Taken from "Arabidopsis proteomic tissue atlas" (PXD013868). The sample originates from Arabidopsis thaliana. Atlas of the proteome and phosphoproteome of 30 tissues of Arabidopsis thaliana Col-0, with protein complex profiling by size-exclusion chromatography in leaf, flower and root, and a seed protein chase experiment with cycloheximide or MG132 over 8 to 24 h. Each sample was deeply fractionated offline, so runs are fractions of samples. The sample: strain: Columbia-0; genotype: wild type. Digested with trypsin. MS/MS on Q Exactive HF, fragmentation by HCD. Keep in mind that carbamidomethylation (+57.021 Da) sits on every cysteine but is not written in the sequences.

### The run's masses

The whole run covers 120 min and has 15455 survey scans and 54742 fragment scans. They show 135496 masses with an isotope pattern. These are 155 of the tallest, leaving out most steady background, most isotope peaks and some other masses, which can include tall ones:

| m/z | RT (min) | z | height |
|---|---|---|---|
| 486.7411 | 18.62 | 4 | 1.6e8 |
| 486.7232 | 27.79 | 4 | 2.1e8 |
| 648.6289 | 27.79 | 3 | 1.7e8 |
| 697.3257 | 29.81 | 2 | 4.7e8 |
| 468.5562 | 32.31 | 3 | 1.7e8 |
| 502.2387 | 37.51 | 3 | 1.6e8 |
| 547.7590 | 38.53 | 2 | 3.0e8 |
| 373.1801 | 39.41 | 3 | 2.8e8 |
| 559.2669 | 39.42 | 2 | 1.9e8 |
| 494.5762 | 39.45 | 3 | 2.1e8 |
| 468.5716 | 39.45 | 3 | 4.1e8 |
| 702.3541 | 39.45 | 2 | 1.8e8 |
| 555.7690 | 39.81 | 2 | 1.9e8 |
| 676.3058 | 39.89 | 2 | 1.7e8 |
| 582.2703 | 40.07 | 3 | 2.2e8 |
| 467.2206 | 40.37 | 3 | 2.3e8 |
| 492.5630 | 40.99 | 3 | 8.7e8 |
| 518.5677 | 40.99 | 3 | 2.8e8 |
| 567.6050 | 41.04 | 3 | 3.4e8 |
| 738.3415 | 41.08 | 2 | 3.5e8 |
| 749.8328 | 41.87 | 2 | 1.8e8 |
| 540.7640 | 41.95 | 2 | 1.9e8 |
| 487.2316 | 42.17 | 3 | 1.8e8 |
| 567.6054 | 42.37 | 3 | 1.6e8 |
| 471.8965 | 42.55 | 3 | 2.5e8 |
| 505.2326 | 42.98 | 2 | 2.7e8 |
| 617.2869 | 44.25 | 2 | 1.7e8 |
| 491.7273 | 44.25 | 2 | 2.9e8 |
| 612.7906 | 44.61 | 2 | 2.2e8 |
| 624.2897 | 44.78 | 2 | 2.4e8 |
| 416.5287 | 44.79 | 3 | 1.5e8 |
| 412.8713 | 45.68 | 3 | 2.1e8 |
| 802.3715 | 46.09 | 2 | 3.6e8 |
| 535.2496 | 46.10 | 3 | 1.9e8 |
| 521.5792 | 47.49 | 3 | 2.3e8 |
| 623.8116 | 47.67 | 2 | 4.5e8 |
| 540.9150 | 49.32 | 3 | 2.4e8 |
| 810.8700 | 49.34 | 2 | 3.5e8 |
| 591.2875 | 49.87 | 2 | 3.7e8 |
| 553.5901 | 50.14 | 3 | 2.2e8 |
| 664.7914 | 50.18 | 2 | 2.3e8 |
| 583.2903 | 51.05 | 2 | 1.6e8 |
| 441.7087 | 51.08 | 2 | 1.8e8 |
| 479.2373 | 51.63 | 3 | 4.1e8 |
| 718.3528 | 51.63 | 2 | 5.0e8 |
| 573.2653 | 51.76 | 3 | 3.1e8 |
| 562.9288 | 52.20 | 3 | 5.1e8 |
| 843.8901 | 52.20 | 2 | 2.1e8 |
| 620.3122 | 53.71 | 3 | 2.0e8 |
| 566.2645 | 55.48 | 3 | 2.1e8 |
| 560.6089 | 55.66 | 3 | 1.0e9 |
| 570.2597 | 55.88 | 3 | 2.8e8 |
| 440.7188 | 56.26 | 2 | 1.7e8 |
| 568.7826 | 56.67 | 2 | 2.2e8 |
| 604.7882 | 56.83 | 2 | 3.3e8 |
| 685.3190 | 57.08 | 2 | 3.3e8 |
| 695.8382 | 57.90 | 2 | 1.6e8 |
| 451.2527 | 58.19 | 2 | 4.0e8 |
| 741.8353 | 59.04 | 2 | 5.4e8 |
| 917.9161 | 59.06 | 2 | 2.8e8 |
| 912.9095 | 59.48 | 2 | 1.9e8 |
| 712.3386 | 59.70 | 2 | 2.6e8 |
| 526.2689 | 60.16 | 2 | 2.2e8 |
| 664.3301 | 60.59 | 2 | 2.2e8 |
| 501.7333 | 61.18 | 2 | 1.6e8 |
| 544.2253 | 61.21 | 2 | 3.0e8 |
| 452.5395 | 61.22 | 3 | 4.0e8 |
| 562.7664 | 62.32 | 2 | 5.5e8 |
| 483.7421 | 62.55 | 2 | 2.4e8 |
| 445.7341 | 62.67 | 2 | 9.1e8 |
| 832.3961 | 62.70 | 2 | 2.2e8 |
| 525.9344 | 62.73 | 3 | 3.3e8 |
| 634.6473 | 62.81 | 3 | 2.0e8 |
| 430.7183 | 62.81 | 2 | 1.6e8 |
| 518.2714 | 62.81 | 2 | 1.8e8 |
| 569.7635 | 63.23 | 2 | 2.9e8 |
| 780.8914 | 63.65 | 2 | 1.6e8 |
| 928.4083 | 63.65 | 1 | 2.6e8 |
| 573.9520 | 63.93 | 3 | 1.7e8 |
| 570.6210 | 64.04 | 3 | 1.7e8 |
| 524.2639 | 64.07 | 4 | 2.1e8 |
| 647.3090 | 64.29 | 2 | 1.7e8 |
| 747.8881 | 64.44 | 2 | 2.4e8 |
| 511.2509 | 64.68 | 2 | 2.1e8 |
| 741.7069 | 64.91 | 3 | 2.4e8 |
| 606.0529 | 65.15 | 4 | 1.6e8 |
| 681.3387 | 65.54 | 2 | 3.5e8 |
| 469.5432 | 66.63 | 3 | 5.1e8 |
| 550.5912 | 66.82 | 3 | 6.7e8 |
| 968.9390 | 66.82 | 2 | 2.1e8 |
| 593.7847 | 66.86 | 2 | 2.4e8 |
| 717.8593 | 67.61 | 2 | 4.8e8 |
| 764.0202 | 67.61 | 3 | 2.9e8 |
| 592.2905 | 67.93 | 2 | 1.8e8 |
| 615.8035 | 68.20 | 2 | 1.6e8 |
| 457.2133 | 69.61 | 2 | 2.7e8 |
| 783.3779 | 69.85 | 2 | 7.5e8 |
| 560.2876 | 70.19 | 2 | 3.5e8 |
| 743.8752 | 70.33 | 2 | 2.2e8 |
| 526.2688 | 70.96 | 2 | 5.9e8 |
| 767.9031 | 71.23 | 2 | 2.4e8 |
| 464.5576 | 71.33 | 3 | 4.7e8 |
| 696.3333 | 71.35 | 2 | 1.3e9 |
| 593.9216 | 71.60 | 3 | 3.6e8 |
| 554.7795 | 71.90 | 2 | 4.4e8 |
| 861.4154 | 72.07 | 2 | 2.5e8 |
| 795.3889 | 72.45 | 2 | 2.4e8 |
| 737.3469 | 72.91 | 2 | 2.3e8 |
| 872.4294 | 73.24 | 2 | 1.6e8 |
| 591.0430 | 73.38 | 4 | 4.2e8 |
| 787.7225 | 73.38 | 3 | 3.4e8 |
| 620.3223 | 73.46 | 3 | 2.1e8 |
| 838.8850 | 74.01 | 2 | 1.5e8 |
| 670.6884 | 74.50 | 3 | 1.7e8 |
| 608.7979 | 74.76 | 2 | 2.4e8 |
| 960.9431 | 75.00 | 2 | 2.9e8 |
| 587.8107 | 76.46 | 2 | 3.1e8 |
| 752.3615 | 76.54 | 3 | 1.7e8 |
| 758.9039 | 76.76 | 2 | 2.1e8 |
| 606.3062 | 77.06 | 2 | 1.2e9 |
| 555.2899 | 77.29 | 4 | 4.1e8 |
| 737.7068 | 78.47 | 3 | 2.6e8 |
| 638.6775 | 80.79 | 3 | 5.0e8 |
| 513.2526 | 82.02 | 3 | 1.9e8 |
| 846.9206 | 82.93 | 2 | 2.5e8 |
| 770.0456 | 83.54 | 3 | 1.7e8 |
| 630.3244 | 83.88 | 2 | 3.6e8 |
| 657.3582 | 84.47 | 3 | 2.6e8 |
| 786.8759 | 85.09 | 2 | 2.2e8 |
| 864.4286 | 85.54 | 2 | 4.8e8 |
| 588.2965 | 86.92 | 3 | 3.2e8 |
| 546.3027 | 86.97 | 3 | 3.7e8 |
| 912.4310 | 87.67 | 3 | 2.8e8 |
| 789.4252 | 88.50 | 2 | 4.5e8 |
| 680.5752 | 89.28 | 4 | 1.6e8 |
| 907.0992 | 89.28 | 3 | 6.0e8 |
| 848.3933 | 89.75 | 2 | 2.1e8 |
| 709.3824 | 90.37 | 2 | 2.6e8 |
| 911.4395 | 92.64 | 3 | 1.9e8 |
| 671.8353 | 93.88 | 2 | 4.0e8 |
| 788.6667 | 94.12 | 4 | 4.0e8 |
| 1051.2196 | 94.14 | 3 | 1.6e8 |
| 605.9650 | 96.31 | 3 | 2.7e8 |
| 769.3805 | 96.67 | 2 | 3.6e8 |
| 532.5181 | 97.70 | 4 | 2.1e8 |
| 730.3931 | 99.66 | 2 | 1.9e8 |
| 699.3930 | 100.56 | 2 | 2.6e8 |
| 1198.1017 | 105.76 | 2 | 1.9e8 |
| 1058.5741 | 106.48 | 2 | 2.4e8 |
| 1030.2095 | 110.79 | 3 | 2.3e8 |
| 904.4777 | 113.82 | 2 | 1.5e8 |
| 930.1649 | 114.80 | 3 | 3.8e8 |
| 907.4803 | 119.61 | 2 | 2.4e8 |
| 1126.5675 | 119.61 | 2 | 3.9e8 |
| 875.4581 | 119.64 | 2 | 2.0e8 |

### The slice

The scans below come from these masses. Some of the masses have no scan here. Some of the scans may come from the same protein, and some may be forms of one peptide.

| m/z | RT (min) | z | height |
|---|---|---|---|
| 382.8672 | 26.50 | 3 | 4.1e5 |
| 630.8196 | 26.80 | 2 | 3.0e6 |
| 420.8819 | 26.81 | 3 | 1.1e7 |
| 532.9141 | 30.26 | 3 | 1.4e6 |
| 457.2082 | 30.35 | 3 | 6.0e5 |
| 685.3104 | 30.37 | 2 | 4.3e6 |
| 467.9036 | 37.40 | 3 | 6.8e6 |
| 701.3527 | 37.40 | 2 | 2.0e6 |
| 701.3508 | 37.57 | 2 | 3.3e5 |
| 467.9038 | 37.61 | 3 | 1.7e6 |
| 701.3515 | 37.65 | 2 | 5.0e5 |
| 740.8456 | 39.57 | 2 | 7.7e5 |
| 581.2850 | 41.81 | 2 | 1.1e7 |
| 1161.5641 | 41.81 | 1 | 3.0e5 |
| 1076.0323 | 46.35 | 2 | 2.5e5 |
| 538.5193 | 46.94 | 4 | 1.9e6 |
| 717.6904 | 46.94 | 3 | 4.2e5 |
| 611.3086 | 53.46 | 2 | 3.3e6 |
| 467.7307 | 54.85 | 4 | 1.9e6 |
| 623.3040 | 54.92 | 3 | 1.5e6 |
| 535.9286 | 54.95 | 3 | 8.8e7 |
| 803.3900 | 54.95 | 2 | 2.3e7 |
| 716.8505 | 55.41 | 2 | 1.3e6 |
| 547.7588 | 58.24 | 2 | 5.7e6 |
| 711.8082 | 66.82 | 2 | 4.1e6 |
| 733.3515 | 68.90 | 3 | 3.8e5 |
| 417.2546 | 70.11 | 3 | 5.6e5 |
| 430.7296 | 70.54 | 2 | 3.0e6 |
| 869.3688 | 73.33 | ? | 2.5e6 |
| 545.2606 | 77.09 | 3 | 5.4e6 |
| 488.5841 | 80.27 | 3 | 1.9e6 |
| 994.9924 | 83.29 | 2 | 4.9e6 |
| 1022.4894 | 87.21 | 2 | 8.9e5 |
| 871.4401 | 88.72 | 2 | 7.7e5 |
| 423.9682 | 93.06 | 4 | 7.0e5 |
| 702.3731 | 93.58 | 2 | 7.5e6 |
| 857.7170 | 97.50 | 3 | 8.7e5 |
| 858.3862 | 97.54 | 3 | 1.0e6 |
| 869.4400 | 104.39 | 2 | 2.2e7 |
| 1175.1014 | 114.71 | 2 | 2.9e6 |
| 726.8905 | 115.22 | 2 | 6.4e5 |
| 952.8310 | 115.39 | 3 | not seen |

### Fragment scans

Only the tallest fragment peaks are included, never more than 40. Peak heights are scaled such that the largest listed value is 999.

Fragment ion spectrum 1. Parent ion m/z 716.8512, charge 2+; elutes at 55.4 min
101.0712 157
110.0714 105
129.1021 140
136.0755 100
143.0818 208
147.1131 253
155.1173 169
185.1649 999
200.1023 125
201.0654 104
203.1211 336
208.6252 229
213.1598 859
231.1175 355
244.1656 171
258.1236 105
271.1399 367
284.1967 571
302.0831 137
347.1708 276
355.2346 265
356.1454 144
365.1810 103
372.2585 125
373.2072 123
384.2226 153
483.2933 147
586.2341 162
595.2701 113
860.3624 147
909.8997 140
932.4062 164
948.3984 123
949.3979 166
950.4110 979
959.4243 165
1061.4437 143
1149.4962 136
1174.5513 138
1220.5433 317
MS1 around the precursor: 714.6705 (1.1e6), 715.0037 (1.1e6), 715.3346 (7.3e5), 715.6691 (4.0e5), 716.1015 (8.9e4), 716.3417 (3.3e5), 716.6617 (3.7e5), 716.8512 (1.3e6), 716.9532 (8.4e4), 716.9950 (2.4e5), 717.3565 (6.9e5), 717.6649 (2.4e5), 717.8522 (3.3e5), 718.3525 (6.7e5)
Likeliest peptide: LVAAQPEETEW[Dioxidation]K - 0.90
Ions assigned: a2 at 185.1649, y7 at 950.4110, b2 at 213.1598, b3 at 284.1967, int(AAQ) at 271.1399, y10 at 1220.5433, y2-H2O at 347.1708, b4 at 355.2346, y1 at 147.1131, int(AA) at 143.0818, y7-H2O at 932.4062, int(PEETE) at 586.2341, imm. Q at 101.0712, b5 at 483.2933, int(PEE) at 356.1454, y8-NH3 at 1061.4437, y1-H2O at 129.1021, y9 at 1149.4962, int(AQ) at 200.1023, y4 at 595.2701, y2 at 365.1810

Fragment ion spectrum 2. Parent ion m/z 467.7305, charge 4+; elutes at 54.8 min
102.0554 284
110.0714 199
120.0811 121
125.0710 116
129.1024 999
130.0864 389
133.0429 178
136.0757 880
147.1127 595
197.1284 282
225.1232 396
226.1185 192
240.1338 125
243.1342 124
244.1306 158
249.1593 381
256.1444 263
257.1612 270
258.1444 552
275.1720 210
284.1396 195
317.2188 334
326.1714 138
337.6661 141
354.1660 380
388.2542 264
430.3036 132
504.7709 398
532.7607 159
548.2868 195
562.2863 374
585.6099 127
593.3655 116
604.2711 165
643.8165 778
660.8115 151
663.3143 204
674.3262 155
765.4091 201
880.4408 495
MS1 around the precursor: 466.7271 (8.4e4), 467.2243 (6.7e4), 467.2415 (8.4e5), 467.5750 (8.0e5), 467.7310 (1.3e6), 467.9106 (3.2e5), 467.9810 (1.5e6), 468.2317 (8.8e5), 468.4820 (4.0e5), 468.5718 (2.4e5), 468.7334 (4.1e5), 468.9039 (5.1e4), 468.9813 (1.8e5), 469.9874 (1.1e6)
Likeliest peptide: LPWHEKLDGEDCIQK - 0.90
Ions assigned: y1-H2O at 129.1024, y1 at 147.1127, y2-NH3 at 258.1444, y1-NH3 at 130.0864, imm. E at 102.0554, y2-H2O at 257.1612, y3 at 388.2542, y2 at 275.1720, b5 at 663.3143, imm. H at 110.0714, y4 at 548.2868, imm. C(cam) at 133.0429, b11^2+ at 660.8115, y14^3+ at 585.6099
Probably mixed in: IYDKDGDYIGIK, charge 3, m/z 467.24; its peaks: y3 at 317.2188, y4 at 430.3036, y5 at 593.3655, y7 at 765.4091, y8 at 880.4408

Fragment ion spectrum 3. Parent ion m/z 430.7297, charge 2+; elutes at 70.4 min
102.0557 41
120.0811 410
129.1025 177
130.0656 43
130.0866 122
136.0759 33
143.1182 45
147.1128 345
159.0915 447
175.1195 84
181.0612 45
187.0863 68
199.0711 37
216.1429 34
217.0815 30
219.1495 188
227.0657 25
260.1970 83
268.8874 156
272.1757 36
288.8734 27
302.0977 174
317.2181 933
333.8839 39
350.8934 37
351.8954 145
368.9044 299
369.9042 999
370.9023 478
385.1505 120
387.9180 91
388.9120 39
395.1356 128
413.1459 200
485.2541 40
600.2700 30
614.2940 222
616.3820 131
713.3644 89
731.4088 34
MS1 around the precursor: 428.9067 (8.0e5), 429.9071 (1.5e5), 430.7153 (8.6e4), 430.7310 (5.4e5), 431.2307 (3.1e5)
Likeliest peptide: EDWIGLK - 0.90
Ions assigned: y3 at 317.2181, imm. W at 159.0915, y1 at 147.1128, b3-H2O at 413.1459, y1-H2O at 129.1025, y5 at 616.3820, y1-NH3 at 130.0866, y2 at 260.1970, a1 at 102.0557, y6 at 731.4088, a2 at 217.0815, b2-H2O at 227.0657

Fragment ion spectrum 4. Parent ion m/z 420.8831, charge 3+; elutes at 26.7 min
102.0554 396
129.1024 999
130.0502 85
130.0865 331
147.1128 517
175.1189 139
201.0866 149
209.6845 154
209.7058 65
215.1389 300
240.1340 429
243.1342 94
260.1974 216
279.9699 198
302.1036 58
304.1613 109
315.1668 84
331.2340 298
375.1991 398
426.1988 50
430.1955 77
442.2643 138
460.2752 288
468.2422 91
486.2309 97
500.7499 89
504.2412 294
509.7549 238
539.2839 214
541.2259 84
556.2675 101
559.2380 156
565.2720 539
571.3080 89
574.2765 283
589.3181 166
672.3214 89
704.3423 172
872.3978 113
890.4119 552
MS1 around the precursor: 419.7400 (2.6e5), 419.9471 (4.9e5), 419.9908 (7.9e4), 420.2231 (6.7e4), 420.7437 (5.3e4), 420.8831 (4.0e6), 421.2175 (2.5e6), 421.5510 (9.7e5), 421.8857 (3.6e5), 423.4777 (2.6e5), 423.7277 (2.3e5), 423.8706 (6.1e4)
Likeliest peptide: LEKGEDEEALK - 0.99
Ions assigned: y1-H2O at 129.1024, y8 at 890.4119, y10-H2O^2+ at 565.2720, y1 at 147.1128, imm. E at 102.0554, y1-NH3 at 130.0865, a2 at 215.1389, y3 at 331.2340, y4 at 460.2752, y10^2+ at 574.2765, y9^2+ at 509.7549, y2 at 260.1974, b5-H2O at 539.2839, y6 at 704.3423, y5 at 589.3181, int(EA) at 201.0866, y4-H2O at 442.2643, y8-H2O at 872.3978, b2 at 243.1342, b6 at 672.3214, y5-H2O at 571.3080, y9-H2O^2+ at 500.7499, int(EKG) at 315.1668, int(KGED) at 430.1955

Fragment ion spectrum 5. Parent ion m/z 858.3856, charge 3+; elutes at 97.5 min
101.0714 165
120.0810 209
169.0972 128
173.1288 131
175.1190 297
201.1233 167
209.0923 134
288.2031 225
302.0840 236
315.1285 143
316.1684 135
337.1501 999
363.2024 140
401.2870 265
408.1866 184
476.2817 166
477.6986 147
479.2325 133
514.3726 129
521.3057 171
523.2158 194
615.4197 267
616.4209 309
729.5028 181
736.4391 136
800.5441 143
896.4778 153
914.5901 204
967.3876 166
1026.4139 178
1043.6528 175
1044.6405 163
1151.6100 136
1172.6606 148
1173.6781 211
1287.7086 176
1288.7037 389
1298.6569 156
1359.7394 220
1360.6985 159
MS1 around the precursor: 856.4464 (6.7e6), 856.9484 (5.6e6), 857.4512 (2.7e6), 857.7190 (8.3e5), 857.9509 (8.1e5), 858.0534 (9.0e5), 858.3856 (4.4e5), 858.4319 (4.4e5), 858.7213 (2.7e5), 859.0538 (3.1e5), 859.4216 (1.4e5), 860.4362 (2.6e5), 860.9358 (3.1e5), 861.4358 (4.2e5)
Likeliest peptide: QQAMDHFNAPASDDFCFLLSTR at M+2 - 0.55 or something else - 0.45
Ions assigned: y1 at 175.1190, imm. F at 120.0810, b9-NH3 at 1026.4139, y4 at 476.2817, a1 at 101.0714, y7 at 896.4778, b8-H2O^2+ at 477.6986, y3 at 363.2024, y6 at 736.4391

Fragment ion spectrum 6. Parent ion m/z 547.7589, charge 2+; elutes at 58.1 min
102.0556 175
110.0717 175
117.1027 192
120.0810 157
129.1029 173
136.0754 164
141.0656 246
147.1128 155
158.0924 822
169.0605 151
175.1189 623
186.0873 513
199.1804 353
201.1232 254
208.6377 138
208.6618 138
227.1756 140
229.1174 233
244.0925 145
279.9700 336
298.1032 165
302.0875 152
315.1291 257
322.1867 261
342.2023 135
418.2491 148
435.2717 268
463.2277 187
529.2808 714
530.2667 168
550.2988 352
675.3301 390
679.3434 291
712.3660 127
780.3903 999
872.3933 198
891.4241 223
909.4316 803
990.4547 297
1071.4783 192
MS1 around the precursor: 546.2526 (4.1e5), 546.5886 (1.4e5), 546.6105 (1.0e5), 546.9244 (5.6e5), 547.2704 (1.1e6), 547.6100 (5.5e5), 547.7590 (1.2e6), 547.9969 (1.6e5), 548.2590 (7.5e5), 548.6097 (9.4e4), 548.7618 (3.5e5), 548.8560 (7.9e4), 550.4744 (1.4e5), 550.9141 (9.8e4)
Likeliest peptide: NAETEDIFR - 0.99
Ions assigned: y6 at 780.3903, a2 at 158.0924, y7 at 909.4316, y1 at 175.1189, b2 at 186.0873, y4 at 550.2988, y5 at 679.3434, y3 at 435.2717, y2 at 322.1867, b3 at 315.1291, int(DI-CO) at 201.1232, int(DI) at 229.1174, y7-H2O at 891.4241, imm. E at 102.0556, b3-NH3 at 298.1032, imm. F at 120.0810, b2-NH3 at 169.0605, y3-NH3 at 418.2491

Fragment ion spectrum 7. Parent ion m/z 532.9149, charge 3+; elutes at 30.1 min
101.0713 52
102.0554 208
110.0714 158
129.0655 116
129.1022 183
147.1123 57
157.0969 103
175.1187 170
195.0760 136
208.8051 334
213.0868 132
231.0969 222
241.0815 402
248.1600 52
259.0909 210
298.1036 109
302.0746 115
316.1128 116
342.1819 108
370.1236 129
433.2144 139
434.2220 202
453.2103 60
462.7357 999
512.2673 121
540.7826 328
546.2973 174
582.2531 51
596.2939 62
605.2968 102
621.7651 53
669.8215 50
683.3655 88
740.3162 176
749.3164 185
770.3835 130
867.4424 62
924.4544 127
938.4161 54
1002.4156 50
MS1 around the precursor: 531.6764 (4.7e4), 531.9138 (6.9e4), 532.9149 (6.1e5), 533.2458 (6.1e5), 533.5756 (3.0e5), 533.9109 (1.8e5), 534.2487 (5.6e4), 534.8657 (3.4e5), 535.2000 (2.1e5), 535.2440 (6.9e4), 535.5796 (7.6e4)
Likeliest peptide: EEEEGVGPSHLNGSR - 0.99
Ions assigned: y9^2+ at 462.7357, b2-H2O at 241.0815, y11^2+ at 540.7826, a2 at 231.0969, b2 at 259.0909, a1 at 102.0554, y8^2+ at 434.2220, int(GV-CO) at 129.1022, y5 at 546.2973, y1 at 175.1187, imm. H at 110.0714, y4 at 433.2144, y7 at 770.3835, b3-H2O at 370.1236, y9 at 924.4544, y10^2+ at 512.2673, int(EEG) at 316.1128, int(EEG-H2O) at 298.1036, y6^2+ at 342.1819, int(GV) at 157.0969, y12^2+ at 605.2968, y6 at 683.3655, y8 at 867.4424, y12-H2O^2+ at 596.2939, y13^2+ at 669.8215

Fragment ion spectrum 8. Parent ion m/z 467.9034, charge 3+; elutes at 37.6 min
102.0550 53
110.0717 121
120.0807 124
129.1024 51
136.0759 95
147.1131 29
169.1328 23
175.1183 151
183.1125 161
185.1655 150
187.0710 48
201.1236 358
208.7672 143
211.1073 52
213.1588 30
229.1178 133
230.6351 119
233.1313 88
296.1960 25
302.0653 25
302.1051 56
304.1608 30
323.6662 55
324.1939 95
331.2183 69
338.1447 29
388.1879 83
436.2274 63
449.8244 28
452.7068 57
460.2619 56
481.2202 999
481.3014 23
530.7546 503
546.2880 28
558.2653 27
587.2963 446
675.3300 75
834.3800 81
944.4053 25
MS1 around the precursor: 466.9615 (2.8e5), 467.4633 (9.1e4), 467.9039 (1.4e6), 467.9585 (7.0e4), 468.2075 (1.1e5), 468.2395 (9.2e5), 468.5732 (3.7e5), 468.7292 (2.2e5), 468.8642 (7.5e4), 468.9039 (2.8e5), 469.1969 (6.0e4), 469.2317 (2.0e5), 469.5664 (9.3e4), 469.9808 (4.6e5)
Likeliest peptide: EVLVGEEADERR - 0.99
Ions assigned: y8^2+ at 481.2202, y9^2+ at 530.7546, y10^2+ at 587.2963, a2 at 201.1236, y1 at 175.1183, int(VL-CO) at 185.1655, b2 at 229.1178, y3^2+ at 230.6351, b3-H2O at 324.1939, y6^2+ at 388.1879, y2 at 331.2183, y7^2+ at 452.7068, y3 at 460.2619, y5^2+ at 323.6662, a1 at 102.0550, b2-H2O at 211.1073, int(GE) at 187.0710, int(VL) at 213.1588, y4-NH3 at 558.2653, y8-NH3 at 944.4053

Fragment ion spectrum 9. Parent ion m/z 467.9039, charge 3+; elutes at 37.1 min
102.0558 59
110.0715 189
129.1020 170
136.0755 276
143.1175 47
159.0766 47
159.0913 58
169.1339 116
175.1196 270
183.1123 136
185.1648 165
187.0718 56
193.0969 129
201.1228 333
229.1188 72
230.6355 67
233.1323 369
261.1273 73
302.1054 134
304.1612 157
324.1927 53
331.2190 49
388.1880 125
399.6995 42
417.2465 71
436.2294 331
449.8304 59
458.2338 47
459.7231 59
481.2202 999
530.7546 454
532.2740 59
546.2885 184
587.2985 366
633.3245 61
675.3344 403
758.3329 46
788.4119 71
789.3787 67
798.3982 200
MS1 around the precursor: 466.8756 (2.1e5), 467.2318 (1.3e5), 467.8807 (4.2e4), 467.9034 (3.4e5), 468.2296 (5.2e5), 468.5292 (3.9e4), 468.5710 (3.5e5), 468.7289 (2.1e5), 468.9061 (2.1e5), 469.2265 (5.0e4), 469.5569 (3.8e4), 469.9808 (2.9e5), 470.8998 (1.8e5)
The same precursor as scan 8. The peaks in common include scan 8's b2, y1, y2, y3^2+, y6^2+, y8^2+, y9^2+ and y10^2+.
Likeliest peptide: EVLVGEEADERR - 0.99
Ions assigned: y8^2+ at 481.2202, y9^2+ at 530.7546, y10^2+ at 587.2985, a2 at 201.1228, y1 at 175.1196, y6^2+ at 388.1880, b2 at 229.1188, y3^2+ at 230.6355, a1 at 102.0558, int(GE) at 187.0718, b3-H2O at 324.1927, y2 at 331.2190, int(GE-CO) at 159.0766
Probably mixed in: M[Oxidation]LEEIER, charge 2, m/z 468.23; its peaks: b2 at 261.1273, y2 at 304.1612, y3 at 417.2465, y4 at 546.2885, y5 at 675.3344, y6 at 788.4119

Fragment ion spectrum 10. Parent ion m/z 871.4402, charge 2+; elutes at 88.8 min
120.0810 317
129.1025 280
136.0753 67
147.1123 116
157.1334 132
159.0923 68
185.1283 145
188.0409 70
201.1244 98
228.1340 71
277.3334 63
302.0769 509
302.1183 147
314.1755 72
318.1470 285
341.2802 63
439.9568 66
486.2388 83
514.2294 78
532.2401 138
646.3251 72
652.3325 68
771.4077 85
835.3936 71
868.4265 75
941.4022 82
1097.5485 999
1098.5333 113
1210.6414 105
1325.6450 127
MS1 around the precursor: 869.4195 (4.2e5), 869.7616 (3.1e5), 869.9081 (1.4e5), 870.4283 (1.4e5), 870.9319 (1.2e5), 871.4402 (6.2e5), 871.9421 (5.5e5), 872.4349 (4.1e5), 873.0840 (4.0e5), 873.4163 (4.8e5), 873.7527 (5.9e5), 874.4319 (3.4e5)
Likeliest peptide: IGM[Oxidation]VDLPDNPDGELIK - 0.90
Ions assigned: y10 at 1097.5485, b3 at 318.1470, y1-H2O at 129.1025, b5 at 532.2401, y12 at 1325.6450, y1 at 147.1123, y11 at 1210.6414, b5-H2O at 514.2294, y8-NH3 at 868.4265

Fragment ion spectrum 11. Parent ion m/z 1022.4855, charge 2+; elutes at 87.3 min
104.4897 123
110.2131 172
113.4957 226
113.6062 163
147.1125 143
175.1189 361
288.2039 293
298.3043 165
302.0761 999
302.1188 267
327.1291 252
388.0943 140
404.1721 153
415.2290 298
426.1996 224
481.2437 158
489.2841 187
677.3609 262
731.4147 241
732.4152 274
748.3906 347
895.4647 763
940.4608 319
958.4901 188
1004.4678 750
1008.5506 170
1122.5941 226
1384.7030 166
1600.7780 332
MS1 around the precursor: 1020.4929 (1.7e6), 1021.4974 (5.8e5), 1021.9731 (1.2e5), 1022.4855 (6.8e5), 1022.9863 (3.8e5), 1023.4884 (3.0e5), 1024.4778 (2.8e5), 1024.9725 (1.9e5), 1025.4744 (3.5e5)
Likeliest peptide: ENTVGEEYNLFATSNSLR - 0.99
Ions assigned: y8 at 895.4647, y1 at 175.1189, y7 at 748.3906, y14 at 1600.7780, y2 at 288.2039, y6 at 677.3609, b3-H2O at 327.1291, y10 at 1122.5941, b4-H2O at 426.1996, y4 at 489.2841, y9 at 1008.5506

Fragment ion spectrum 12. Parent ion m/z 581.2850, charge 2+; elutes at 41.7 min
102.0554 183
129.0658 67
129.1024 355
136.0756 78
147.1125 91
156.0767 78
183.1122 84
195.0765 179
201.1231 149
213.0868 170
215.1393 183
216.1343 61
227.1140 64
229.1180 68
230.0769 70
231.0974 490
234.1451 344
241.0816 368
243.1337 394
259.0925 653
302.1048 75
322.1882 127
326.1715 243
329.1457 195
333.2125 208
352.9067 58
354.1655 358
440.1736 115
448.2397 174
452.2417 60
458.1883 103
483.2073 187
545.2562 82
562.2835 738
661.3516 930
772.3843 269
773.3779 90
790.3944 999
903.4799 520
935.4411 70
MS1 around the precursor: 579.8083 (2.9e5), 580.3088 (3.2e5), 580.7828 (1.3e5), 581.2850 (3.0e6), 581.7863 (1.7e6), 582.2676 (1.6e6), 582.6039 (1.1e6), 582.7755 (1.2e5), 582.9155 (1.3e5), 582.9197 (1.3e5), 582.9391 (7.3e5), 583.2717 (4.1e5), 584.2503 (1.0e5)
Likeliest peptide: EEIEVNDVSK - 0.99
Ions assigned: y7 at 790.3944, y6 at 661.3516, y5 at 562.2835, b2 at 259.0925, y8 at 903.4799, a2 at 231.0974, int(EI) at 243.1337, b2-H2O at 241.0816, b3-H2O at 354.1655, y1-H2O at 129.1024, y2 at 234.1451, y7-H2O at 772.3843, y3 at 333.2125, int(VND) at 329.1457, b4-H2O at 483.2073, a1 at 102.0554, int(EI-CO) at 215.1393, y4 at 448.2397, int(EV-CO) at 201.1231, int(EVND) at 458.1883, y1 at 147.1125, y5-NH3 at 545.2562, int(ND) at 230.0769, int(EV) at 229.1180, y2-H2O at 216.1343, y8^2+ at 452.2417

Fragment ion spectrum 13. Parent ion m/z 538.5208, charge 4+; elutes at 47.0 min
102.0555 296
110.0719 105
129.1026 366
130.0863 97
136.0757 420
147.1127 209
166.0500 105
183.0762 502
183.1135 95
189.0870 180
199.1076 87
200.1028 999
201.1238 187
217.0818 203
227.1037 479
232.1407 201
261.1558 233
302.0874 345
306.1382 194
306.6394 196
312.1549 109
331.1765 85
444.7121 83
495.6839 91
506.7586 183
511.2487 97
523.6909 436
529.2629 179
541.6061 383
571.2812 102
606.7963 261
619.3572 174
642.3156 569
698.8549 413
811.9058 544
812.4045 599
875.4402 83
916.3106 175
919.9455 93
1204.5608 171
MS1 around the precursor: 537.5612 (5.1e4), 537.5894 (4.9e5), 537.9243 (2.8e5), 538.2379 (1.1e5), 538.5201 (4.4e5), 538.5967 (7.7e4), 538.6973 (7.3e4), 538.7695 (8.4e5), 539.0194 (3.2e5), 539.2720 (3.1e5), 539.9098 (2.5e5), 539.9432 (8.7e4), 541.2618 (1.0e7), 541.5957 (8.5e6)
Likeliest peptide: AQISEPELAAEHEEVKENK - 0.99
Ions assigned: b2 at 200.1028, y14^2+ isotope at 812.4045, y11^2+ at 642.3156, y14^2+ at 811.9058, b2-NH3 at 183.0762, int(EP) at 227.1037, y12^2+ at 698.8549, y14^3+ at 541.6061, y1-H2O at 129.1026, imm. E at 102.0555, y10^2+ at 606.7963, y2 at 261.1558, y1 at 147.1127, int(SE) at 217.0818, int(IS) at 201.1238, y8^2+ at 506.7586, int(SE-CO) at 189.0870, b5 at 529.2629, imm. H at 110.0719, y9^2+ at 571.2812, b5-H2O at 511.2487, y1-NH3 at 130.0863, int(IS-H2O) at 183.1135, y16^2+ at 919.9455, int(EP-CO) at 199.1076, y7 at 875.4402

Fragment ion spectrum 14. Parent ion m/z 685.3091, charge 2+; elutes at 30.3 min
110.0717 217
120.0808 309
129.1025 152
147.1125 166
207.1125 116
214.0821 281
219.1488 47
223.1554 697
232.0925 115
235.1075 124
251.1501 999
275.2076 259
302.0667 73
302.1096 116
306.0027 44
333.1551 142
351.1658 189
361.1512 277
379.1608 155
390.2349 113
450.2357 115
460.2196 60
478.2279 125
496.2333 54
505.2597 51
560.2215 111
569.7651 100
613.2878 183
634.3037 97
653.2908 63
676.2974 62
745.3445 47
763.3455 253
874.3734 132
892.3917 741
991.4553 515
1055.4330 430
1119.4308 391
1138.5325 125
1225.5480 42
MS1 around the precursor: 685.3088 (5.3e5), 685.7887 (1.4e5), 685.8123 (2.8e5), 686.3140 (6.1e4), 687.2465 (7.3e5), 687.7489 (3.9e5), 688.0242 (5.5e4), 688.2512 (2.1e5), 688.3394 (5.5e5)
Likeliest peptide: GSSFVEEEDDKK - 0.99
Ions assigned: y7 at 892.3917, y8 at 991.4553, imm. F at 120.0808, b3-H2O at 214.0821, b4-H2O at 361.1512, y2 at 275.2076, y6 at 763.3455, a4 at 351.1658, y10^2+ at 613.2878, y1 at 147.1125, b4 at 379.1608, y1-H2O at 129.1025, y7-H2O at 874.3734, y9 at 1138.5325, b5 at 478.2279, int(SF) at 235.1075, int(SF-CO) at 207.1125, b3 at 232.0925, a5 at 450.2357, y3 at 390.2349, y9^2+ at 569.7651, y5 at 634.3037, precursor-H2O^2+ at 676.2974, b5-H2O at 460.2196, y8^2+ at 496.2333, y4 at 505.2597, y6-H2O at 745.3445, y10 at 1225.5480

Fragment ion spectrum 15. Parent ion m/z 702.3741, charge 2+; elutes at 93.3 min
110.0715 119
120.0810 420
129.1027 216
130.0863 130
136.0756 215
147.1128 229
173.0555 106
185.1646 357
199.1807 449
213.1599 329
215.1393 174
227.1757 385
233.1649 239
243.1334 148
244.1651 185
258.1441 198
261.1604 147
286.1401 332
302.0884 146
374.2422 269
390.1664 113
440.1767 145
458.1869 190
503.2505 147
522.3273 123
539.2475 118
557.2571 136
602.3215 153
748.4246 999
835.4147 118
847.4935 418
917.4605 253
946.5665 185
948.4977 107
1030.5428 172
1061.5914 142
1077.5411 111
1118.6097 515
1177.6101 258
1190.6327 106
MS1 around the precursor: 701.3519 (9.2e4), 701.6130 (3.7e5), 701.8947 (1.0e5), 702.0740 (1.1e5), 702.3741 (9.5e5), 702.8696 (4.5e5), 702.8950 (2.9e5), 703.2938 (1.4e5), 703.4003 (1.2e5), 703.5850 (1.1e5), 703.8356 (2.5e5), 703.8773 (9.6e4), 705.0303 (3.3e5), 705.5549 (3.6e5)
Likeliest peptide: DGLGDVVPEYLVK - 0.99
Ions assigned: y6 at 748.4246, y10 at 1118.6097, y7 at 847.4935, int(LV-CO) at 185.1646, b3 at 286.1401, int(LV) at 213.1599, y1 at 147.1128, y1-H2O at 129.1027, imm. Y at 136.0756, a3 at 258.1441, b5 at 458.1869, y8 at 946.5665, int(PEYLV) at 602.3215, int(PEYL) at 503.2505, b5-H2O at 440.1767, y9 at 1061.5914, b6 at 557.2571, y1-NH3 at 130.0863, y4 at 522.3273, b6-H2O at 539.2475, int(PEY) at 390.1664, b2 at 173.0555

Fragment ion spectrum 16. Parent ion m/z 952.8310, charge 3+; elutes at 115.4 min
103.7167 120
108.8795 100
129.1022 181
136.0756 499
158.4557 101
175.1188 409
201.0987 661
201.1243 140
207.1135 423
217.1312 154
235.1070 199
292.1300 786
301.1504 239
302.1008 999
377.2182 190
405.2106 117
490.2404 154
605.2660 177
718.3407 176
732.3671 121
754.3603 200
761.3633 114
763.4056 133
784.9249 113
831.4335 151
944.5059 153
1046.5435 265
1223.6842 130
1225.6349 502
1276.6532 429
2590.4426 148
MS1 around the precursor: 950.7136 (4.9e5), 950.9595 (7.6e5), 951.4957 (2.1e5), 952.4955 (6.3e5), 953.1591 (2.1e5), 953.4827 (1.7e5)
Likeliest peptide: YAGLSSALGTLTWEKPLSSEFEQLAR at M+2 - 0.90
Ions assigned: b3 at 292.1300, y22^2+ at 1225.6349, imm. Y at 136.0756, y11 at 1276.6532, a2 at 207.1135, y1 at 175.1188, b20^2+ at 1046.5435, b2 at 235.1070, a4 at 377.2182, y8^2+ at 490.2404, int(LS) at 201.1243, b8 at 763.4056, b4 at 405.2106

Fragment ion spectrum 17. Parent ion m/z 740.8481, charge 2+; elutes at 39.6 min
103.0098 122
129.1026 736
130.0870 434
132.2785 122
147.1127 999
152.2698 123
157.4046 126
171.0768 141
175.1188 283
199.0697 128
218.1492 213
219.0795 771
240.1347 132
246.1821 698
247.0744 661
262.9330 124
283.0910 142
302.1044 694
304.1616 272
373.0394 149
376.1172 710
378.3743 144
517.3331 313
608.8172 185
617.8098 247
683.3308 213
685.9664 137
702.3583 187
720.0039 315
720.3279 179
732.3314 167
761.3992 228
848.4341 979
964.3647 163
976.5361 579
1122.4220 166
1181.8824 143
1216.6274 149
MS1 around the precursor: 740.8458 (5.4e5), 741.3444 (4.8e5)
Likeliest peptide: DMEEKSEDASLVK - 0.99
Ions assigned: y1 at 147.1127, y8 at 848.4341, a2 at 219.0795, y1-H2O at 129.1026, b3 at 376.1172, y2 at 246.1821, b2 at 247.0744, y9 at 976.5361, y1-NH3 at 130.0870, y5 at 517.3331, y11^2+ at 617.8098, y7 at 761.3992, y12^2+ at 683.3308, precursor-NH3^2+ at 732.3314, b10 at 1122.4220, b8 at 964.3647

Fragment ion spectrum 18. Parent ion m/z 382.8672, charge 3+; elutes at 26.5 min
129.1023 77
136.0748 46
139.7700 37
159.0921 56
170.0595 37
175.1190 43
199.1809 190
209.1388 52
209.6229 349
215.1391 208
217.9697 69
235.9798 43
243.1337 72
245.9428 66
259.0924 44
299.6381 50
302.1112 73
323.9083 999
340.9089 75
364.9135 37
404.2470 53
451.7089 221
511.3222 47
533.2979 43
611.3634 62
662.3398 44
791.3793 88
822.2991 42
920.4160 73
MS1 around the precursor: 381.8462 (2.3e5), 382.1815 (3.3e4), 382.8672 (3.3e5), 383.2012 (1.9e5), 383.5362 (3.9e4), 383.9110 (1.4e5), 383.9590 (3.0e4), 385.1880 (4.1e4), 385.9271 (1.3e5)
Likeliest peptide: LLEEEEKEK - 0.99
Ions assigned: y7-H2O^2+ at 451.7089, a2 at 199.1809, y6 at 791.3793, y1-H2O at 129.1023, y7 at 920.4160, y3 at 404.2470, y5 at 662.3398, y4 at 533.2979

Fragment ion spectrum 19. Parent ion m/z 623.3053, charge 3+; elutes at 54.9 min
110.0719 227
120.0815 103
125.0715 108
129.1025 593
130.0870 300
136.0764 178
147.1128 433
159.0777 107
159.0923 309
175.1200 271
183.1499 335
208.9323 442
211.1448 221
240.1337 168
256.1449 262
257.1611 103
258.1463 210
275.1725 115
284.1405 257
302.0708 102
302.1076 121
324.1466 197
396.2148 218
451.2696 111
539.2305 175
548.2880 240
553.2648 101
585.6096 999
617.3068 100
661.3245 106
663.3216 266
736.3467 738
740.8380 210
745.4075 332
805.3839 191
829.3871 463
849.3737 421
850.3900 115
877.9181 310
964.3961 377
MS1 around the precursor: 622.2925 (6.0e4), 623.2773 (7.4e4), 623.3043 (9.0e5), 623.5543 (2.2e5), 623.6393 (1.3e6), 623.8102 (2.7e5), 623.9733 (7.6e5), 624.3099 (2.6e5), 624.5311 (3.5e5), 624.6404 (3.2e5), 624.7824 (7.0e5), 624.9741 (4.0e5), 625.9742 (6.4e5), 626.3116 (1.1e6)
Same neutral mass as scan 2, at another charge and at about the same time. The peaks in common include scan 2's b5, y1, y2, y4 and y14^3+.
Likeliest peptide: LPWHEKLDGEDCIQK - 0.99
Ions assigned: y14^3+ at 585.6096, y12^2+ at 736.3467, y1-H2O at 129.1025, y13^2+ at 829.3871, y1 at 147.1128, y7 at 849.3737, y8 at 964.3961, a2 at 183.1499, y14^2+ at 877.9181, imm. W at 159.0923, y1-NH3 at 130.0870, b5 at 663.3216, int(PW-CO) at 256.1449, int(PW) at 284.1405, y4 at 548.2880, imm. H at 110.0719, b2 at 211.1448, b6^2+ at 396.2148, b12^2+ at 740.8380, y2-NH3 at 258.1463, int(WH) at 324.1466, y2 at 275.1725, y2-H2O at 257.1611, y13^3+ at 553.2648, precursor-H2O^3+ at 617.3068

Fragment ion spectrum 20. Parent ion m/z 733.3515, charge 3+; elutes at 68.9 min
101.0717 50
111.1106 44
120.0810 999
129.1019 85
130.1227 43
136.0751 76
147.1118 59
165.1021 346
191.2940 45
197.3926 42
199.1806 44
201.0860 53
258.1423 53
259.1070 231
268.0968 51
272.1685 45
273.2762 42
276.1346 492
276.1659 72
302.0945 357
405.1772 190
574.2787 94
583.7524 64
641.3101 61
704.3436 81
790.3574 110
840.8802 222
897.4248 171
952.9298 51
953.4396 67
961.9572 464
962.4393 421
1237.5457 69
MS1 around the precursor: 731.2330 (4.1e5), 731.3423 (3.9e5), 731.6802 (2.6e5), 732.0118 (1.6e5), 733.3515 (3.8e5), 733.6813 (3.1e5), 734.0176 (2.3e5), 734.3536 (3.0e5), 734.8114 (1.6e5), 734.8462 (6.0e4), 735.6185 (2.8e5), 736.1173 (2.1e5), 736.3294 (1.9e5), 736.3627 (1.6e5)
Likeliest peptide: FQELTGN[Deamidated]GIFKGDESPGSADK - 0.90
Ions assigned: imm. F at 120.0810, b2 at 276.1346, y19^2+ at 961.9572, int(GDE) at 302.0945, b2-NH3 at 259.1070, y17^2+ at 840.8802, b3 at 405.1772, y18^2+ at 897.4248, y8 at 790.3574, y6 at 574.2787, y1-H2O at 129.1019, y14^2+ at 704.3436, y12 at 1237.5457, y19-NH3^2+ at 953.4396, y1 at 147.1118, y19-H2O^2+ at 952.9298, imm. Q at 101.0717

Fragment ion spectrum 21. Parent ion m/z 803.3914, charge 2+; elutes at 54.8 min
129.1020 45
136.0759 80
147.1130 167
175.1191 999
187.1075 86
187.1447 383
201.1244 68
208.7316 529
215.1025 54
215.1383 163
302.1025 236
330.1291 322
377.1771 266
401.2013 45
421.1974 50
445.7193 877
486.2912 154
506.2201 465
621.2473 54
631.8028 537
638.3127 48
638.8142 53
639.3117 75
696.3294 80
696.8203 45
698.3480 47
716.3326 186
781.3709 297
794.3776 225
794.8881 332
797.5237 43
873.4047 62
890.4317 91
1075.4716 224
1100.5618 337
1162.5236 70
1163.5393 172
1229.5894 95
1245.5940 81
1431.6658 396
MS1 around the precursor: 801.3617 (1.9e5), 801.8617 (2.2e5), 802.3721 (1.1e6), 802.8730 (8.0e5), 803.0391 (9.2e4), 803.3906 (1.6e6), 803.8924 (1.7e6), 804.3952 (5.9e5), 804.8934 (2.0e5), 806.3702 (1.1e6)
Likeliest peptide: TLEGISDIRDESDR - 0.99
Ions assigned: y1 at 175.1191, y7^2+ at 445.7193, y11^2+ at 631.8028, y4 at 506.2201, b13 at 1431.6658, a2 at 187.1447, b10 at 1100.5618, y3 at 377.1771, precursor-H2O^2+ at 794.3776, y9-NH3 at 1075.4716, b2 at 215.1383, b11 at 1229.5894, y7 at 890.4317, y12^2+ at 696.3294, int(IS) at 201.1244, y7-NH3 at 873.4047, y5 at 621.2473, b4 at 401.2013

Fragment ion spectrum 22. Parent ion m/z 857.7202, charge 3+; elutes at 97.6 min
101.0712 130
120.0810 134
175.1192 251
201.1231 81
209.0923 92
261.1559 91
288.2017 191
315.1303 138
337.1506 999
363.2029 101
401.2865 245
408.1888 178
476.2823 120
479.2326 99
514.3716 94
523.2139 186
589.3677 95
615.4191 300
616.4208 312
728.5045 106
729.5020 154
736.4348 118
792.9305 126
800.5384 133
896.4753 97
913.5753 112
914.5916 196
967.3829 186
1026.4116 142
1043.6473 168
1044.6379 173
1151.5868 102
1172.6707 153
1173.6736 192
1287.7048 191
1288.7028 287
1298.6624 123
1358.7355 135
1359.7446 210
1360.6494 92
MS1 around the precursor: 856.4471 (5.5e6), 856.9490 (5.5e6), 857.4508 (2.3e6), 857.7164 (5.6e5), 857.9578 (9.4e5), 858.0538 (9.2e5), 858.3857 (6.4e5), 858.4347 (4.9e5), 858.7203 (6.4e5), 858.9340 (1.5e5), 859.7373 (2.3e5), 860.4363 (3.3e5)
Likeliest peptide: QQAMDHFNAPASDDFCFLLSTR - 0.90
Ions assigned: y1 at 175.1192, b9-NH3 at 1026.4116, imm. F at 120.0810, a1 at 101.0712, y4 at 476.2823, y6 at 736.4348, y3 at 363.2029, y7 at 896.4753, y5 at 589.3677
Probably mixed in: EPQADEENAITLLIR, charge 2, m/z 856.45; its peaks: y2 at 288.2017, y3 at 401.2865, y4 at 514.3716, y5 at 615.4191, y6 at 728.5045

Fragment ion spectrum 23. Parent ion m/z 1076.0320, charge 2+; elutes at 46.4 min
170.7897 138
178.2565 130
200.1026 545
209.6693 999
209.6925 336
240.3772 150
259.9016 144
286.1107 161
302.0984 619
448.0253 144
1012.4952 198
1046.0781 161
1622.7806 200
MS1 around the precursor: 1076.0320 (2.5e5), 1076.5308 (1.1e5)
Likeliest peptide: AQISEPELAAEHEEVKENK - 0.60 or something else - 0.40
Ions assigned: b2 at 200.1026, y14 at 1622.7806, y8 at 1012.4952

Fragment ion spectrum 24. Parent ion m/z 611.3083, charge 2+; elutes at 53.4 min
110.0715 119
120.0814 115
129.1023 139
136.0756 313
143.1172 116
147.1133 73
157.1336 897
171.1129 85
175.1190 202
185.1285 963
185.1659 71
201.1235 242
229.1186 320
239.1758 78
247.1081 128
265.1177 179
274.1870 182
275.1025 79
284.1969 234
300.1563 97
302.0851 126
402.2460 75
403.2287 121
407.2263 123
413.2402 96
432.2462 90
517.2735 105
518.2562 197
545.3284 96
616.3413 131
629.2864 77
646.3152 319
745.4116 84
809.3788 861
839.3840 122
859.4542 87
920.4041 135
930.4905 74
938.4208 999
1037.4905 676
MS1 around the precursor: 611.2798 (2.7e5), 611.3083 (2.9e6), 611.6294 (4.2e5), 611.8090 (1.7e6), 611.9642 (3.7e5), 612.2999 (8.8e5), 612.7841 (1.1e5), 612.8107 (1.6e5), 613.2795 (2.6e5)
Likeliest peptide: ALVEYQDEVR - 0.99
Ions assigned: y7 at 938.4208, b2 at 185.1285, a2 at 157.1336, y6 at 809.3788, y8 at 1037.4905, int(VE) at 229.1186, y5 at 646.3152, imm. Y at 136.0756, int(VE-CO) at 201.1235, b3 at 284.1969, y1 at 175.1190, y4 at 518.2562, y2 at 274.1870, y7-H2O at 920.4041, y3 at 403.2287, b4 at 413.2402, y5-NH3 at 629.2864

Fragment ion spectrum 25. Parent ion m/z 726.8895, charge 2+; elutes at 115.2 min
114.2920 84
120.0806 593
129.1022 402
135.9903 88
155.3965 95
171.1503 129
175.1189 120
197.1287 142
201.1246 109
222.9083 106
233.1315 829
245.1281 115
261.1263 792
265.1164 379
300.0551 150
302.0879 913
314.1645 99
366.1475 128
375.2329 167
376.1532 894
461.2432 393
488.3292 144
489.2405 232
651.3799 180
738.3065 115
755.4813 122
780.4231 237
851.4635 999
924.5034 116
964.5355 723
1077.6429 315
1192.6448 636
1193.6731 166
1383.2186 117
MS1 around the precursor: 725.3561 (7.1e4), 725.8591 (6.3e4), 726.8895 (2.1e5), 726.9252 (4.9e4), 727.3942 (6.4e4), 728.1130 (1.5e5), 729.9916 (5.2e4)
Likeliest peptide: M[Oxidation]LDILAEYLSLR - 0.99
Ions assigned: y7 at 851.4635, b3 at 376.1532, a2 at 233.1315, b2 at 261.1263, y8 at 964.5355, y10 at 1192.6448, a4 at 461.2432, y9 at 1077.6429, y6 at 780.4231, b4 at 489.2405, y5 at 651.3799, y3 at 375.2329, b2-CH4SO at 197.1287, y1 at 175.1189, int(LS) at 201.1246

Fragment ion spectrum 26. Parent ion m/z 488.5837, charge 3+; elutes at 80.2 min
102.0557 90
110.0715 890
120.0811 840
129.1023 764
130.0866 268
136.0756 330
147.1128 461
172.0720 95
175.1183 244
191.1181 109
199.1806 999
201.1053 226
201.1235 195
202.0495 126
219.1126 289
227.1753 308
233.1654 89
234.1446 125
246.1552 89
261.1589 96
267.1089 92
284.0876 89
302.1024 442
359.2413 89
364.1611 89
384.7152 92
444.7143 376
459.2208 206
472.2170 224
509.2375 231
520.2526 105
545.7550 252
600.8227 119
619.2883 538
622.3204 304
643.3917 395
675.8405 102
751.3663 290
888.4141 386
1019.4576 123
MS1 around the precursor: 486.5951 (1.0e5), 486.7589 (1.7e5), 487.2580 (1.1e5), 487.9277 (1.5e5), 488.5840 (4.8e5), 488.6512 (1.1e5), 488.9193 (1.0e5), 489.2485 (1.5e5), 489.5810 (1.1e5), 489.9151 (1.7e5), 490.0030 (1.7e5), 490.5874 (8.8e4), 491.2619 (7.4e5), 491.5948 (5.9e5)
Likeliest peptide: ILFAMHELGMSSK - 0.99
Ions assigned: a2 at 199.1806, imm. H at 110.0715, imm. F at 120.0811, y1-H2O at 129.1023, y11^2+ at 619.2883, y1 at 147.1128, y8 at 888.4141, y8^2+ at 444.7143, b2 at 227.1753, y6 at 622.3204, y7 at 751.3663, int(FA) at 219.1126, y1-NH3 at 130.0866, y10^2+ at 545.7550, y5 at 509.2375, y2 at 234.1446, y9 at 1019.4576, int(FA-CO) at 191.1181, int(LF) at 261.1589, int(HE) at 267.1089, imm. E at 102.0557, int(LF-CO) at 233.1654

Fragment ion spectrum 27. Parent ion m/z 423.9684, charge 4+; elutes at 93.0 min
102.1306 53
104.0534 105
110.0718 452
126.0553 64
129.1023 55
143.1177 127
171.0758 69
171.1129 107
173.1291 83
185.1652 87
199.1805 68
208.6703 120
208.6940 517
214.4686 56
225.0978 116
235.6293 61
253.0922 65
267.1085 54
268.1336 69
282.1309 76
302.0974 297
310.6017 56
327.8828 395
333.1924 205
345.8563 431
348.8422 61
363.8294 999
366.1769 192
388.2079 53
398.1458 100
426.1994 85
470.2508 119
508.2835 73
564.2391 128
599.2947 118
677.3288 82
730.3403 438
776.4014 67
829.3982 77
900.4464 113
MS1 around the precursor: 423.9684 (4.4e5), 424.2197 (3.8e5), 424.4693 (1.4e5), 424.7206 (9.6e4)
Likeliest peptide: QSLDHLVAVMEHWK - 0.90
Ions assigned: imm. H at 110.0718, y5 at 730.3403, y2 at 333.1924, int(LDH) at 366.1769, b5-NH3 at 564.2391, y3 at 470.2508, y4 at 599.2947, y7 at 900.4464, imm. M at 104.0534, b4-H2O at 426.1994, b6-NH3 at 677.3288, y6 at 829.3982, b5-H2O^2+ at 282.1309, b7-NH3 at 776.4014, y3^2+ at 235.6293, y1-H2O at 129.1023, b7-H2O^2+ at 388.2079

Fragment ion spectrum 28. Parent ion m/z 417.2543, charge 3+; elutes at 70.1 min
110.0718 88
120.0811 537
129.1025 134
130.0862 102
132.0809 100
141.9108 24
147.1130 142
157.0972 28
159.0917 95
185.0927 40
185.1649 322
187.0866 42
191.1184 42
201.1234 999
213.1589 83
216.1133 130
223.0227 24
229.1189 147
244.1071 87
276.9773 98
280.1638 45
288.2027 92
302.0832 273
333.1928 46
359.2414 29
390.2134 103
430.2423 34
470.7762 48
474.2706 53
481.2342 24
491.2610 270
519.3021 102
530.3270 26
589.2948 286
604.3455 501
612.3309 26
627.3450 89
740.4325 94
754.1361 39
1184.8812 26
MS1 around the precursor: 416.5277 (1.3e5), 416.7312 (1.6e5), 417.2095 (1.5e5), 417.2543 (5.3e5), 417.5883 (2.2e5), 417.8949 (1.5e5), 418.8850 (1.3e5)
Likeliest peptide: VLPSIIHETLK - 0.90
Ions assigned: a2 at 185.1649, y1 at 147.1130, y1-H2O at 129.1025, y1-NH3 at 130.0862, y9^2+ at 519.3021, y6 at 740.4325, y5 at 627.3450, imm. H at 110.0718, b2 at 213.1589, y8^2+ at 470.7762

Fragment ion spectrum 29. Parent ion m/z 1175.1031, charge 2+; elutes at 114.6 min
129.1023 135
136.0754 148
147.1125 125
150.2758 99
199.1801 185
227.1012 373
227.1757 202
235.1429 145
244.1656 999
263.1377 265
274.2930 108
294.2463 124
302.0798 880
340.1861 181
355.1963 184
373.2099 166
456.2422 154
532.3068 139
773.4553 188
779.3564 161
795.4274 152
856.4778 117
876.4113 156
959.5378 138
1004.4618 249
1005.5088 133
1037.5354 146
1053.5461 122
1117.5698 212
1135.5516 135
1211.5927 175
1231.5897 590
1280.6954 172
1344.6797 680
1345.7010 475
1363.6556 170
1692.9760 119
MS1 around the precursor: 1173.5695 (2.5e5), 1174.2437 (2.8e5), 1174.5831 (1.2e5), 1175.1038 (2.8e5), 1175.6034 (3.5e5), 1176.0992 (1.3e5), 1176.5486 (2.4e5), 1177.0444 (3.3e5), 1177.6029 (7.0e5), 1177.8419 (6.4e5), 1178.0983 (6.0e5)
Likeliest peptide: VYLSSNDLLLNLQEM[Oxidation]NLEPK - 0.99
Ions assigned: y2 at 244.1656, y11 at 1344.6797, y10 at 1231.5897, int(EP) at 227.1012, b2 at 263.1377, y8 at 1004.4618, y9 at 1117.5698, int(LL) at 227.1757, int(LL-CO) at 199.1801, y3-H2O at 355.1963, int(LEP) at 340.1861, y3 at 373.2099, b7 at 779.3564, y7 at 876.4113, int(NDLL) at 456.2422, imm. Y at 136.0754, a2 at 235.1429, y1-H2O at 129.1023, b9 at 1005.5088, y1 at 147.1125

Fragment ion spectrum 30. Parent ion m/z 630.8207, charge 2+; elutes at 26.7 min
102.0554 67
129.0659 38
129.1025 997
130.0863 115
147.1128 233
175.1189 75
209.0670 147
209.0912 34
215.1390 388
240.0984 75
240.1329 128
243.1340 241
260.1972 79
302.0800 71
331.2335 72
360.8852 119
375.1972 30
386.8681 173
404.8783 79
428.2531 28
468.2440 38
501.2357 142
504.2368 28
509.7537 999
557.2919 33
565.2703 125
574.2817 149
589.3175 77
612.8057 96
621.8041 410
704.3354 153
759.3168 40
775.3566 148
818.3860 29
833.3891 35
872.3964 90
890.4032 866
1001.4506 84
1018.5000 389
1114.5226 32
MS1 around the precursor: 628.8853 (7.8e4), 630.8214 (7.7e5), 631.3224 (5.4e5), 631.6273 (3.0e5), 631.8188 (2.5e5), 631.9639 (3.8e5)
Same neutral mass as scan 4, in a different charge state and at about the same time. The peaks in common include scan 4's y1, y2, y3, y5, y6, y8, y9^2+ and y10^2+.
Likeliest peptide: LEKGEDEEALK - 0.99
Ions assigned: y9^2+ at 509.7537, y1-H2O at 129.1025, y8 at 890.4032, precursor-H2O^2+ at 621.8041, y9 at 1018.5000, a2 at 215.1390, b2 at 243.1340, y1 at 147.1128, y6 at 704.3354, y10^2+ at 574.2817, y9-NH3^2+ at 501.2357, y10-H2O^2+ at 565.2703, y1-NH3 at 130.0863, y8-H2O at 872.3964, b9 at 1001.4506, y2 at 260.1972, y5 at 589.3175, y3 at 331.2335, imm. E at 102.0554, y7 at 833.3891, b5 at 557.2919, b10 at 1114.5226, b4 at 428.2531

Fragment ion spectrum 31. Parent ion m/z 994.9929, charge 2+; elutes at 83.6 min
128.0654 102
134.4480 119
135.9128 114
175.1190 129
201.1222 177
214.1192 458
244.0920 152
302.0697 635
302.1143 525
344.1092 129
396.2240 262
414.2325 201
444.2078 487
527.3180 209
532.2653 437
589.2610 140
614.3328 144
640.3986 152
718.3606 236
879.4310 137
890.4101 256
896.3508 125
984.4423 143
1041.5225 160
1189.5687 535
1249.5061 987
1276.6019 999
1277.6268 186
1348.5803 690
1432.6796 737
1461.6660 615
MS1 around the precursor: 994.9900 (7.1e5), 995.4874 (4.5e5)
Likeliest peptide: LSQDLGVSGEIGDSVGNWR - 0.90
Ions assigned: y12 at 1276.6019, y14 at 1432.6796, y11 at 1189.5687, b4 at 444.2078, y4 at 532.2653, y8 at 890.4101, y6 at 718.3606, b2 at 201.1222, y1 at 175.1190

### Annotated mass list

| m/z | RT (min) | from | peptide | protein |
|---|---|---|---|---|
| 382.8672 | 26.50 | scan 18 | LLEEEEKEK | Uncharacterized protein (A0A178VTC6) |
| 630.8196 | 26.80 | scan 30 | LEKGEDEEALK | SG1 |
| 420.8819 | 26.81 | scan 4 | LEKGEDEEALK | SG1 |
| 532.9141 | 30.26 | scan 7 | EEEEGVGPSHLNGSR | CHR5 |
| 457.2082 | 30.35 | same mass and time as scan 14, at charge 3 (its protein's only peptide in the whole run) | GSSFVEEEDDKK | hypothetical protein (A0A7G2FB81) (rests on one peptide) |
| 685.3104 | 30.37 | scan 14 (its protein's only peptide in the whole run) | GSSFVEEEDDKK | hypothetical protein (A0A7G2FB81) (rests on one peptide) |
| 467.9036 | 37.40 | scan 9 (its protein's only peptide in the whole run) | EVLVGEEADERR | UGT73B3 (rests on one peptide) |
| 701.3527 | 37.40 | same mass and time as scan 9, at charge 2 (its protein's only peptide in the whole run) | EVLVGEEADERR | UGT73B3 (rests on one peptide) |
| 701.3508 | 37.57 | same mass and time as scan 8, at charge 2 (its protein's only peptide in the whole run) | EVLVGEEADERR | UGT73B3 (rests on one peptide) |
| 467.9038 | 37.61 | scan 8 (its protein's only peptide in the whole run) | EVLVGEEADERR | UGT73B3 (rests on one peptide) |
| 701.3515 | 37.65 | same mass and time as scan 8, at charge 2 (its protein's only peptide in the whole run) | EVLVGEEADERR | UGT73B3 (rests on one peptide) |
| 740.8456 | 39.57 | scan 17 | DMEEKSEDASLVK | GYRA |
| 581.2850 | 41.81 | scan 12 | EEIEVNDVSK | CHR5 |
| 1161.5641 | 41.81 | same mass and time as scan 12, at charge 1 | EEIEVNDVSK | CHR5 |
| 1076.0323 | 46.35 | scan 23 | AQISEPELAAEHEEVKENK (uncertain) | COR47, if the peptide is right |
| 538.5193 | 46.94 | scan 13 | AQISEPELAAEHEEVKENK | COR47 |
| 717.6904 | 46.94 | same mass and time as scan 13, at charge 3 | AQISEPELAAEHEEVKENK | COR47 |
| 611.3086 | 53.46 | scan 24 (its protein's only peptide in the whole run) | ALVEYQDEVR | At2g24830 (rests on one peptide) |
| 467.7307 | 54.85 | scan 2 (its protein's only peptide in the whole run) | LPWHEKLDGEDCIQK | Transducin family protein / WD-40 repeat family protein (F4JCM7) (rests on one peptide) |
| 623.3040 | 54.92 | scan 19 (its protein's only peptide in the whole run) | LPWHEKLDGEDCIQK | Transducin family protein / WD-40 repeat family protein (F4JCM7) (rests on one peptide) |
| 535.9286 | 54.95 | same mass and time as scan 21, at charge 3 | TLEGISDIRDESDR | GYRA |
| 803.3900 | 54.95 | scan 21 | TLEGISDIRDESDR | GYRA |
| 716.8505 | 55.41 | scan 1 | LVAAQPEETEW[Dioxidation]K | SG1 |
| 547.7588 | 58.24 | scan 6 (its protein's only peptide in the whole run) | NAETEDIFR | TRN2 (rests on one peptide) |
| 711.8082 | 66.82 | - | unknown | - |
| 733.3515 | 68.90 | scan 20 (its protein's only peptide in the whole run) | FQELTGN[Deamidated]GIFKGDESPGSADK | hypothetical protein (A0A7G2FB81) (rests on one peptide) |
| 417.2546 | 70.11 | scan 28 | VLPSIIHETLK | PHB2 (or a close relative) |
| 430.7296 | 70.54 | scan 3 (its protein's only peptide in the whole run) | EDWIGLK | hypothetical protein (A0A7G2EY71) (rests on one peptide) |
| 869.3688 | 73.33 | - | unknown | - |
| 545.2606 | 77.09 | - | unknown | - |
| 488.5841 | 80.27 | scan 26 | ILFAMHELGMSSK | GYRA |
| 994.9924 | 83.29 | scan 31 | LSQDLGVSGEIGDSVGNWR | FTSH12 |
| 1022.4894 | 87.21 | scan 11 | ENTVGEEYNLFATSNSLR | Uncharacterized protein (A0A178VTC6) |
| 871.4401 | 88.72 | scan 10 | IGM[Oxidation]VDLPDNPDGELIK | FTSH12 |
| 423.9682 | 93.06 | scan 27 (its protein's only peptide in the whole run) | QSLDHLVAVMEHWK | RPP2A (rests on one peptide) |
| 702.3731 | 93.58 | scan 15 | DGLGDVVPEYLVK | CHR5 |
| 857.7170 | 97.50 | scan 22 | QQAMDHFNAPASDDFCFLLSTR | CHR5 |
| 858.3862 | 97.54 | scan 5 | QQAMDHFNAPASDDFCFLLSTR at M+2 (uncertain) | CHR5, if the peptide is right |
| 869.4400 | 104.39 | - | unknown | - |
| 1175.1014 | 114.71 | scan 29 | VYLSSNDLLLNLQEM[Oxidation]NLEPK | PHB2 |
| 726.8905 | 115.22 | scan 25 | M[Oxidation]LDILAEYLSLR | CHR5 |
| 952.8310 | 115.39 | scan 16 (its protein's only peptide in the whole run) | YAGLSSALGTLTWEKPLSSEFEQLAR at M+2 | At1g07040 (rests on one peptide) |

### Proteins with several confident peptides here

- Scans 1, 4 and 30: 2 peptides of protein SLOW GREEN 1, chloroplastic (SG1, Q9LS48). These scans cover residues 129-139 and 144-155 of its 316 residues.
- Scans 7, 12, 15, 22 and 25: 5 peptides of Protein CHROMATIN REMODELING 5 (CHR5, F4IV99). These scans cover residues 513-522, 546-558, 967-978, 995-1016 and 1633-1647 of its 1724 residues. Scan 5 may belong here too.
- Scans 10 and 31: 2 peptides of ATP-dependent zinc metalloprotease FTSH 12, chloroplastic (FTSH12, Q9SAJ3). These scans cover residues 273-291 and 878-893 of its 1008 residues.
- Scans 11 and 18: 2 peptides of Uncharacterized protein (At2g41960, A0A178VTC6). These scans cover residues 500-508 and 1194-1211 of its 1215 residues.
- Scans 14 and 20: 2 peptides of hypothetical protein (AT9943_LOCUS17971, A0A7G2FB81). These scans cover residues 288-308 and 856-867 of its 920 residues.
- Scans 17, 21 and 26: 3 peptides of DNA gyrase subunit A, chloroplastic/mitochondrial (GYRA, Q9CAF6). These scans cover residues 141-153, 380-393 and 807-819 of its 950 residues.
- Scans 28 and 29: 2 peptides of Prohibitin-2, mitochondrial (PHB2, Q9ZNT7). These scans cover residues 127-137 and 266-285 of its 286 residues. 1 of the peptides could also come from a close relative.